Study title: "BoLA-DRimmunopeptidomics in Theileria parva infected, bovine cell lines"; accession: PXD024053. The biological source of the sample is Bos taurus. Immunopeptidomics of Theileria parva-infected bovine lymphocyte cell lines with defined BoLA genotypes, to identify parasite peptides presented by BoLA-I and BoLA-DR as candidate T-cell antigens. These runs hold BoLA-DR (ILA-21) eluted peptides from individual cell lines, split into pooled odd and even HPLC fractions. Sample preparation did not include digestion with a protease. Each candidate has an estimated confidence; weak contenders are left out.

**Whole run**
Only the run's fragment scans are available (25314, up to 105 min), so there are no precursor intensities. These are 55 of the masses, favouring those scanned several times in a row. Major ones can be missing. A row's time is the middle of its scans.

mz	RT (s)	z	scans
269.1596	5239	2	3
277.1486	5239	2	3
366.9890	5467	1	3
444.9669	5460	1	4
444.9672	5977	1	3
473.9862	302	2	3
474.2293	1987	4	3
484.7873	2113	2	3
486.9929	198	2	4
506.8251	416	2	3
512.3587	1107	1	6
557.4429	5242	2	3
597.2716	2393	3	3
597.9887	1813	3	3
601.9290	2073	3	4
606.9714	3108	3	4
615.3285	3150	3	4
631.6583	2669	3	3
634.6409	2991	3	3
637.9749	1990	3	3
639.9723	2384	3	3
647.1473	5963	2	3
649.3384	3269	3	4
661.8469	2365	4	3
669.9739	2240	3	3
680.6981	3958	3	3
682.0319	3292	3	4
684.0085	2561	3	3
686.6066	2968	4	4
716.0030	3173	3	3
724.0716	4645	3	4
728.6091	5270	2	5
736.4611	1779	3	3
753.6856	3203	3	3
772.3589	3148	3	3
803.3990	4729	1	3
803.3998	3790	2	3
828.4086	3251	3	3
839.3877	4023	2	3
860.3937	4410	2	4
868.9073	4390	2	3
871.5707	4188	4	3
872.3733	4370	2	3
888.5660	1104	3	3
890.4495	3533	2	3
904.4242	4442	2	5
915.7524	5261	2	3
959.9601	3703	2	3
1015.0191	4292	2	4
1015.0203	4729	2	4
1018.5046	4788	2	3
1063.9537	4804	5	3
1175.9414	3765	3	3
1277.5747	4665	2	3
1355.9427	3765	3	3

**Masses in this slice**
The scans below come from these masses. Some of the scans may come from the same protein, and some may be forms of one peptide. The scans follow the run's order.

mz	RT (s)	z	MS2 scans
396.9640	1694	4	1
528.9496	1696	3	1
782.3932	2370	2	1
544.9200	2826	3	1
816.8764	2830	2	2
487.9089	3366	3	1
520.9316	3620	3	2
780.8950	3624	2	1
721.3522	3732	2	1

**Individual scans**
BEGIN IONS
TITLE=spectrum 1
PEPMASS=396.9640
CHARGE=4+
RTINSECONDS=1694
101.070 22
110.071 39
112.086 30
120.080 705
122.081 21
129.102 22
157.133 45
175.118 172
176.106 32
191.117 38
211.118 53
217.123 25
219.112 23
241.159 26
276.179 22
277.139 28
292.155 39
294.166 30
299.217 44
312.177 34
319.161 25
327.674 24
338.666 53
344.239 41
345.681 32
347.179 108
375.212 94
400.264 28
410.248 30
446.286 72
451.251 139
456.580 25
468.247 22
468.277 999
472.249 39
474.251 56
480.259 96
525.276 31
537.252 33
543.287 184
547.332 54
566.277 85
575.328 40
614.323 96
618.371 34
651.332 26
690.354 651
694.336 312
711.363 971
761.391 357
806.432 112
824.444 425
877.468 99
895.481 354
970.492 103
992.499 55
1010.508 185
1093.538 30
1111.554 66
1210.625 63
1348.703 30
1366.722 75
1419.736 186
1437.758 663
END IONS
Labelled peaks: 175.118 = y1 +R; 468.277 = y3 +HR; 292.155 = y4 2+ +D; 327.674 = y5 2+ +A; 711.363 = y6 +G; 824.444 = y7 +I; 895.481 = y8 +A; 1010.508 = y9 +D; 1111.554 = y10 +T; 1210.625 = y11 +V; 1366.722 = y12 +R; 1437.758 = y13 +A; 219.112 = b2 +FA; 375.212 = b3 +R; 575.328 = b5 +VT; 690.354 = b6 +D; 345.681 = b6 2+; 761.391 = b7 +A; 451.251 = y3-NH3; 566.277 = y4-NH3; 319.161 = y5-NH3 2+; 694.336 = y6-NH3; 347.179 = y6-H2O 2+; 806.432 = y7-H2O; 877.468 = y8-H2O; 992.499 = y9-H2O; 1093.538 = y10-H2O; 1348.703 = y12-H2O; 191.117 = a2; 547.332 = a5; 294.166 = internal-HR; 472.249 = internal-RVTD; 110.071 = imm(H); 112.086 = imm(R-NH3); 120.080 = imm(F)
Interpretation: FARVTDAIGADHRR
Confidence: 0.99
Protein: Dihydroorotate dehydrogenase (quinone), mitochondrial (DHODH, Q5E9W3)

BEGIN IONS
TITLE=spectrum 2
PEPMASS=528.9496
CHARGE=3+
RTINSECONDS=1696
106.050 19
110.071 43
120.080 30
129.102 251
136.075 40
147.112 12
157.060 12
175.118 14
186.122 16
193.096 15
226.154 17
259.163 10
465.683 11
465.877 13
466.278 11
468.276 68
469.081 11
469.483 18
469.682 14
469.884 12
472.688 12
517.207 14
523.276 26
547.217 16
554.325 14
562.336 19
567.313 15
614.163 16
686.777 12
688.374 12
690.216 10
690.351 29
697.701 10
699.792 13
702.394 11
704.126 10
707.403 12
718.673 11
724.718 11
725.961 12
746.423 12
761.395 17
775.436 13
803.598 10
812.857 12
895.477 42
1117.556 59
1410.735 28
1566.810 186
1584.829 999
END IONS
The same neutral mass as scan 1, in a different charge state and at about the same time. Recurring here: that scan's b6, b7, y1, y3 and y8.
Labelled peaks: 175.118 = y1 +R; 468.276 = y3 +HR; 895.477 = y8; 690.351 = b6; 761.395 = b7 +A; 1117.556 = b11; 1410.735 = b13 +HR; 523.276 = p-NH3 3+; 1584.829 = p; 110.071 = imm(H); 120.080 = imm(F)
Interpretation: FARVTDAIGADHRR
Confidence: 0.90
Protein: Dihydroorotate dehydrogenase (quinone), mitochondrial (DHODH, Q5E9W3)

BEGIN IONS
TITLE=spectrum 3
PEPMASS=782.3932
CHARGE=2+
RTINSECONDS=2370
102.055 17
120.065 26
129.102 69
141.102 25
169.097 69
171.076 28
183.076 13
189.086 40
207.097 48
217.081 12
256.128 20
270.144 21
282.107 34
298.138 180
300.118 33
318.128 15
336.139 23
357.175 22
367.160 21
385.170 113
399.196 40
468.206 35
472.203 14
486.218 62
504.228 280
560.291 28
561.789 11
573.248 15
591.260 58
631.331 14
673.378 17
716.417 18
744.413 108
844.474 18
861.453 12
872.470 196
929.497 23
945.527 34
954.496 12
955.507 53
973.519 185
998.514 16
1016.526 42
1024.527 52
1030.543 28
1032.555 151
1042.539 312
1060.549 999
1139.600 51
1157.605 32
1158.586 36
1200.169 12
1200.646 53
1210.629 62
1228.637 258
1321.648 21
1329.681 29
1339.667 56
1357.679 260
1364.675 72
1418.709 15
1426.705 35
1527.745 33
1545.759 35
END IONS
Labelled peaks: 120.065 = y1 +T; 207.097 = y2 +S; 336.139 = y3 +E; 504.228 = y5 +PA; 591.260 = y6 +S; 1364.675 = y13; 560.291 = b5; 631.331 = b6 +A; 744.413 = b7 +L; 872.470 = b8 +Q; 973.519 = b9 +T; 1060.549 = b10 +S; 1157.605 = b11 +P; 1228.637 = b12 +A; 1357.679 = b13 +E; 102.055 = y1-H2O; 189.086 = y2-H2O; 318.128 = y3-H2O; 486.218 = y5-H2O; 573.248 = y6-H2O; 183.076 = b2-NH3; 955.507 = b9-H2O; 1042.539 = b10-H2O; 1139.600 = b11-H2O; 1210.629 = b12-H2O; 1339.667 = b13-H2O; 1426.705 = b14-H2O; 716.417 = a7; 844.474 = a8; 945.527 = a9; 1032.555 = a10; 1200.646 = a12; 1329.681 = a13; 141.102 = internal-PA-CO; 169.097 = internal-PA; 217.081 = internal-ES; 256.128 = internal-SPA; 298.138 = internal-PAE; 357.175 = internal-TSPA; 385.170 = internal-SPAE
Interpretation: AQGFRALQTSPAEST
Confidence: 0.99
Protein: Interleukin-2 receptor subunit alpha (IL2RA, P12342)

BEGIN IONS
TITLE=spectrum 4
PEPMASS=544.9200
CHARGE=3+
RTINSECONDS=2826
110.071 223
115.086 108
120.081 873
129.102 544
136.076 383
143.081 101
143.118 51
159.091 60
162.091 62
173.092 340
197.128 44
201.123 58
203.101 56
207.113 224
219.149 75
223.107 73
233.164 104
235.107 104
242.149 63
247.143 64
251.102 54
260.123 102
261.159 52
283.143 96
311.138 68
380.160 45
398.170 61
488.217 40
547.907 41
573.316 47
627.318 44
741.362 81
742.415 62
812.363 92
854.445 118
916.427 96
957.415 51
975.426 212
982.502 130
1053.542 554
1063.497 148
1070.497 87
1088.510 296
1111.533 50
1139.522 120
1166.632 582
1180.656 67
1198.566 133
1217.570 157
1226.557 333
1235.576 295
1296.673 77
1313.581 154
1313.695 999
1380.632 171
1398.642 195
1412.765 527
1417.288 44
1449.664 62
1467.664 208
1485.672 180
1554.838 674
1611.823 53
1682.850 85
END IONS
Labelled peaks: 173.092 = y2 +PG; 260.123 = y3 +S; 812.363 = y8; 975.426 = y9 +Y; 488.217 = y9 2+; 1088.510 = y10 +L; 1235.576 = y11 +F; 1398.642 = y12 +Y; 1485.672 = y13 +S; 235.107 = b2 +FS; 398.170 = b3 +Y; 957.415 = y9-H2O; 1070.497 = y10-H2O; 1217.570 = y11-H2O; 1380.632 = y12-H2O; 1467.664 = y13-H2O; 380.160 = b3-H2O; 207.113 = a2; 110.071 = imm(H); 120.081 = imm(F); 136.076 = imm(Y)
Interpretation: FSYFLYSRDGHSPG
Confidence: 0.99
Protein: Receptor-type tyrosine-protein phosphatase U (PTPRU, F1MD22)

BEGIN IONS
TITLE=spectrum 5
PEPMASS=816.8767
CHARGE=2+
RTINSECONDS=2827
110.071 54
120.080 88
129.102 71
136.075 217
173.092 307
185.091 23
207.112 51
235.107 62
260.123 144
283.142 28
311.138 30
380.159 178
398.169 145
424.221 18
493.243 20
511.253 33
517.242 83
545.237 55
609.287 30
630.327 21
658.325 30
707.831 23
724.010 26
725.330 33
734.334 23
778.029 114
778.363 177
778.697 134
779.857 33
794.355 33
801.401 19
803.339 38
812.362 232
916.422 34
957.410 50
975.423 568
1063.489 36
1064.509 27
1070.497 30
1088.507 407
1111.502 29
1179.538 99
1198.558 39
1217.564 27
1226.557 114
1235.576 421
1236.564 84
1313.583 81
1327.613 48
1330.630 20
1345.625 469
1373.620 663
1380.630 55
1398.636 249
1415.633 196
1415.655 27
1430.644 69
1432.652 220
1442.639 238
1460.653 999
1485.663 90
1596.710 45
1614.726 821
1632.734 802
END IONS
The same neutral mass as scan 4, in a different charge state and at about the same time. Recurring here: that scan's y2, y3, y8, y9, y10, y11, y12 and y13.
Labelled peaks: 173.092 = y2 +PG; 260.123 = y3 +S; 725.330 = y7; 812.362 = y8 +S; 975.423 = y9 +Y; 1088.507 = y10 +L; 1235.576 = y11 +F; 1398.636 = y12 +Y; 1485.663 = y13 +S; 235.107 = b2 +FS; 398.169 = b3 +Y; 545.237 = b4 +F; 658.325 = b5 +L; 1064.509 = b8 +YSR; 1179.538 = b9 +D; 1236.564 = b10 +G; 1373.620 = b11 +H; 1460.653 = b12 +S; 794.355 = y8-H2O; 957.410 = y9-H2O; 1070.497 = y10-H2O; 1217.564 = y11-H2O; 609.287 = y11-H2O 2+; 1380.630 = y12-H2O; 734.334 = y13-H2O 2+; 380.159 = b3-H2O; 1442.639 = b12-H2O; 207.112 = a2; 517.242 = a4; 630.327 = a5; 1345.625 = a11; 1432.652 = a12; 1632.734 = p; 185.091 = internal-SP; 283.142 = internal-YF-CO; 311.138 = internal-YF; 424.221 = internal-YFL; 511.253 = internal-SYFL; 110.071 = imm(H); 120.080 = imm(F); 136.075 = imm(Y)
Interpretation: FSYFLYSRDGHSPG
Confidence: 0.99
Protein: Receptor-type tyrosine-protein phosphatase U (PTPRU, F1MD22)

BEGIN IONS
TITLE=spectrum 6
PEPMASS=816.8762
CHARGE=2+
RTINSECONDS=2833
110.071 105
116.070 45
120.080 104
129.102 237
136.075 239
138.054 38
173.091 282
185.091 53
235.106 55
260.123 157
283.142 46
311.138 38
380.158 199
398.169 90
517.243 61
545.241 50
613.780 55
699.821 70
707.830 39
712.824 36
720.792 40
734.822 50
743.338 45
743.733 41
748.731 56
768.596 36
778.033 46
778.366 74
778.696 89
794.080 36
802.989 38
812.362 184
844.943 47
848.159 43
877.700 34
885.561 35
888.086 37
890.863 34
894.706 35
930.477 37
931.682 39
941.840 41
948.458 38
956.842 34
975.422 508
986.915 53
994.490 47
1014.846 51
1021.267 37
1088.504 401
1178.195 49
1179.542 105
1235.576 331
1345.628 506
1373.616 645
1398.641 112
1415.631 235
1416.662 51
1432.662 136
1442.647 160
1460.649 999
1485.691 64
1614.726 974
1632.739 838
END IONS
The same neutral mass as scan 4, at another charge and at about the same time. The peaks in common include that scan's b3, y2, y3, y8, y9, y10, y11 and y12.
Labelled peaks: 173.091 = y2 +PG; 260.123 = y3 +S; 812.362 = y8; 975.422 = y9 +Y; 1088.504 = y10 +L; 1235.576 = y11 +F; 1398.641 = y12 +Y; 699.821 = y12 2+; 743.338 = y13 2+ +S; 235.106 = b2 +FS; 398.169 = b3 +Y; 545.241 = b4 +F; 1179.542 = b9; 1373.616 = b11 +GH; 1460.649 = b12 +S; 734.822 = y13-NH3 2+; 380.158 = b3-H2O; 1442.647 = b12-H2O; 517.243 = a4; 1345.628 = a11; 1432.662 = a12; 1632.739 = p; 185.091 = internal-SP; 283.142 = internal-YF-CO; 311.138 = internal-YF; 110.071 = imm(H); 120.080 = imm(F); 136.075 = imm(Y)
Interpretation: FSYFLYSRDGHSPG
Confidence: 0.99
Protein: Receptor-type tyrosine-protein phosphatase U (PTPRU, F1MD22)

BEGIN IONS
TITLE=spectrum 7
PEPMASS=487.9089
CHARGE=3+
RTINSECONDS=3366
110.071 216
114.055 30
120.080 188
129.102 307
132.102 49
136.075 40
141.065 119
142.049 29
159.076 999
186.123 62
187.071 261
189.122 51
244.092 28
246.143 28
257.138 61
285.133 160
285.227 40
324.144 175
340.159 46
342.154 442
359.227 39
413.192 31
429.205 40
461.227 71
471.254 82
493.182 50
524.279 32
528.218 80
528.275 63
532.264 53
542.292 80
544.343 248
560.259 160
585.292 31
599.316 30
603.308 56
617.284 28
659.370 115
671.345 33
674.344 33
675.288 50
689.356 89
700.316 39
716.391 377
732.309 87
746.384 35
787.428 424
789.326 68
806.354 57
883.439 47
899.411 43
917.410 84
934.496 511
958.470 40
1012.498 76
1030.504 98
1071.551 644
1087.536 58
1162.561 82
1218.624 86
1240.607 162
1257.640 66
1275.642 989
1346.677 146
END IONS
Labelled peaks: 132.102 = y1 +I; 189.122 = y2 +G; 246.143 = y3 +G; 359.227 = y4 +L; 544.343 = y6 +GK; 659.370 = y7 +D; 716.391 = y8 +G; 787.428 = y9 +A; 934.496 = y10 +F; 1071.551 = y11 +H; 1218.624 = y12 +F; 1275.642 = y13 +G; 1346.677 = y14 +A; 187.071 = b2 +DA; 244.092 = b3 +G; 528.218 = b5 +FH; 675.288 = b6 +F; 1257.640 = y13-H2O; 159.076 = a2; 186.123 = internal-GK; 257.138 = internal-FH-CO; 285.133 = internal-FH; 342.154 = internal-GFH; 413.192 = internal-AGFH; 110.071 = imm(H); 120.080 = imm(F)
Interpretation: DAGFHFAGDGKLGGI
Confidence: 0.99
Protein: Integrin beta-1 (ITGB1, P53712)

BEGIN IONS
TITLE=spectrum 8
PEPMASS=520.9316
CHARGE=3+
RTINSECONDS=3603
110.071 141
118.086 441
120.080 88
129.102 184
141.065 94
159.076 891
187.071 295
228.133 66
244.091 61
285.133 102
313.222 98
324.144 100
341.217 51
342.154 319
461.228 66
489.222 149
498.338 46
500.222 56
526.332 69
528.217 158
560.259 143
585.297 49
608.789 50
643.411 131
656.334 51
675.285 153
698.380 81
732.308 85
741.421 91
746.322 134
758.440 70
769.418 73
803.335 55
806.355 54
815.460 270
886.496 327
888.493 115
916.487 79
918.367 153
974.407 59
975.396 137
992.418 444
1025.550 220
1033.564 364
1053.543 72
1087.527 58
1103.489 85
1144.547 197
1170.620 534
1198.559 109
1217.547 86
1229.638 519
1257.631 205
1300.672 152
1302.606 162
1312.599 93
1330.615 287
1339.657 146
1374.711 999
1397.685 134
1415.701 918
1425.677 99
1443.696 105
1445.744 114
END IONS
Against scan 7, this peptide measures about 99.07 Da heavier. Shared peaks include scan 7's b2, b3, b5 and b6. Shifted by that mass: that scan's y6 to 643.411 (y7 here), y7 to 758.440 (y8 here), y8 to 815.460 (y9 here), y9 to 886.496 (y10 here), y10 to 1033.564 (y11 here).
Labelled peaks: 118.086 = y1 +V; 643.411 = y7; 758.440 = y8 +D; 815.460 = y9 +G; 886.496 = y10 +A; 1033.564 = y11 +F; 1170.620 = y12 +H; 1374.711 = y14 +GF; 1445.744 = y15 +A; 187.071 = b2 +DA; 244.091 = b3 +G; 528.217 = b5 +FH; 675.285 = b6 +F; 746.322 = b7 +A; 918.367 = b9 +GD; 975.396 = b10 +G; 1103.489 = b11 +K; 608.789 = b12 2+ +L; 1330.615 = b14 +GG; 1443.696 = b15 +I; 1300.672 = y13-NH3; 1198.559 = b12-H2O; 1312.599 = b14-H2O; 1425.677 = b15-H2O; 159.076 = a2; 500.222 = a5; 1415.701 = a15; 228.133 = internal-LGG; 285.133 = internal-FH; 341.217 = internal-LGGI; 342.154 = internal-GFH; 489.222 = internal-GFHF; 110.071 = imm(H); 120.080 = imm(F)
Interpretation: DAGFHFAGDGKLGGIV
Confidence: 0.99
Protein: Integrin beta-1 (ITGB1, P53712)

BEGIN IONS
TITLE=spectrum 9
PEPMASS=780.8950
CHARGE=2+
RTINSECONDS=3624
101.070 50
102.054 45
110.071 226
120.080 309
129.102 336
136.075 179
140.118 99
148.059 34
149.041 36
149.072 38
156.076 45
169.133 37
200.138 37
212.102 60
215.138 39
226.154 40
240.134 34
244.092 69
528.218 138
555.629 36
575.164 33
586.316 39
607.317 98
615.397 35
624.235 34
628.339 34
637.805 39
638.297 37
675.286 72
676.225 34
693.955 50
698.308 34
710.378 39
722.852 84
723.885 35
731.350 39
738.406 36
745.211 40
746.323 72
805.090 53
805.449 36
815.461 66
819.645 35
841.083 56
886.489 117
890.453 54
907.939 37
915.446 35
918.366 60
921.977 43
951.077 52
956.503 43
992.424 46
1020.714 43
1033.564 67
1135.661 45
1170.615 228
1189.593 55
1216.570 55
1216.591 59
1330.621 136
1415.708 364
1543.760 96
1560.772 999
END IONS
Same neutral mass as scan 8, in a different charge state and at about the same time. Shared peaks include scan 8's b6, b7, b9, b14, y9, y10, y11 and y12.
Labelled peaks: 815.461 = y9; 886.489 = y10 +A; 1033.564 = y11 +F; 1170.615 = y12 +H; 244.092 = b3 +DAG; 528.218 = b5 +FH; 675.286 = b6 +F; 746.323 = b7 +A; 918.366 = b9 +GD; 1216.570 = b12 +GKL; 1330.621 = b14 +GG; 1560.772 = p; 110.071 = imm(H); 120.080 = imm(F)
Interpretation: DAGFHFAGDGKLGGIV
Confidence: 0.99
Protein: Integrin beta-1 (ITGB1, P53712)

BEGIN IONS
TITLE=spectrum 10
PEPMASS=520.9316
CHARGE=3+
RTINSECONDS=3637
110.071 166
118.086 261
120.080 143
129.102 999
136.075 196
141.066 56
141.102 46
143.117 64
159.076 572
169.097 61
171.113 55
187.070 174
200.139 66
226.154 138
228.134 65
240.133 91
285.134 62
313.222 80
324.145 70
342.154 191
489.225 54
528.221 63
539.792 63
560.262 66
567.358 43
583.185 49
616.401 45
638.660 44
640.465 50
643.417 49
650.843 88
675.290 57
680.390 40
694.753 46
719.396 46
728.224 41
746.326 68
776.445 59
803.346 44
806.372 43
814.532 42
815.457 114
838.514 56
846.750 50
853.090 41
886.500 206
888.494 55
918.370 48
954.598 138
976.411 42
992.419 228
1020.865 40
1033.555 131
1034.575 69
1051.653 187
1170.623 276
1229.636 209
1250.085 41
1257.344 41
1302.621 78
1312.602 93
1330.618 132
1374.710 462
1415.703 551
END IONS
Same precursor as scan 8. Recurring here: scan 8's b14, y1, y7, y9, y10, y11, y12 and y14.
Labelled peaks: 118.086 = y1 +V; 643.417 = y7; 815.457 = y9 +GD; 886.500 = y10 +A; 1033.555 = y11 +F; 1170.623 = y12 +H; 1374.710 = y14 +GF; 187.070 = b2 +DA; 528.221 = b5 +GFH; 675.290 = b6 +F; 746.326 = b7 +A; 803.346 = b8 +G; 918.370 = b9 +D; 1330.618 = b14; 650.843 = y13-NH3 2+; 1312.602 = b14-H2O; 159.076 = a2; 1302.621 = a14; 228.134 = internal-LGG; 342.154 = internal-GFH; 489.225 = internal-GFHF; 110.071 = imm(H); 120.080 = imm(F)
Interpretation: DAGFHFAGDGKLGGIV
Confidence: 0.99
Protein: Integrin beta-1 (ITGB1, P53712)

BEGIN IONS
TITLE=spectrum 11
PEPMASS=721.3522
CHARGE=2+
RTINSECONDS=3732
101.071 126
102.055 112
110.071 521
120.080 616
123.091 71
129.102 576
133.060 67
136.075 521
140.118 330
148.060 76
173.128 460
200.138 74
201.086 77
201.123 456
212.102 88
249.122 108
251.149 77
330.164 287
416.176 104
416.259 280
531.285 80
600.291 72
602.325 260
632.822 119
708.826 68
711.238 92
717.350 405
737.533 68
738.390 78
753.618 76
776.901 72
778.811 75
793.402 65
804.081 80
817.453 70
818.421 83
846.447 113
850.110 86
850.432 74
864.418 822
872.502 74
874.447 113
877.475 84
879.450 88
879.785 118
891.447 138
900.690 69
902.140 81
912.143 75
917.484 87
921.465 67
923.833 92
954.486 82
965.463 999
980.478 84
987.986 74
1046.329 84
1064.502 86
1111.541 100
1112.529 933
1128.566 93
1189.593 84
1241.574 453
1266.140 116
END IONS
Labelled peaks: 416.259 = y4; 531.285 = y5 +D; 602.325 = y6 +A; 717.350 = y7 +D; 864.418 = y8 +F; 965.463 = y9 +T; 1112.529 = y10 +F; 1241.574 = y11 +E; 201.123 = b2 +SL; 330.164 = b3 +E; 173.128 = a2; 249.122 = internal-FT; 102.055 = imm(E); 120.080 = imm(F)
Interpretation: SLEFTFDADARVA
Confidence: 0.99
Protein: E3 ubiquitin-protein ligase (MGRN1, A0AAA9RXI4)

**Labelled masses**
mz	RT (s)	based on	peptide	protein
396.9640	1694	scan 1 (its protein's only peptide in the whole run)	FARVTDAIGADHRR	DHODH (rests on one peptide)
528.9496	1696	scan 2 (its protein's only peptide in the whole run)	FARVTDAIGADHRR	DHODH (rests on one peptide)
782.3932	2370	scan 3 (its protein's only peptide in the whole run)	AQGFRALQTSPAEST	IL2RA (rests on one peptide)
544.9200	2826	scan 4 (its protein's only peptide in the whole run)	FSYFLYSRDGHSPG	PTPRU (rests on one peptide)
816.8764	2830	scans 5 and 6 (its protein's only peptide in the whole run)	FSYFLYSRDGHSPG	PTPRU (rests on one peptide)
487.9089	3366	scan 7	DAGFHFAGDGKLGGI	ITGB1
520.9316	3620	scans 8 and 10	DAGFHFAGDGKLGGIV	ITGB1
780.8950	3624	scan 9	DAGFHFAGDGKLGGIV	ITGB1
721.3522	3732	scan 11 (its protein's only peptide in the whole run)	SLEFTFDADARVA	MGRN1 (rests on one peptide)

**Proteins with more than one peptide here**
- Scans 7, 8, 9 and 10: 2 peptides of Integrin beta-1 (ITGB1, P53712). These scans cover residues 279-294 of its 798 residues.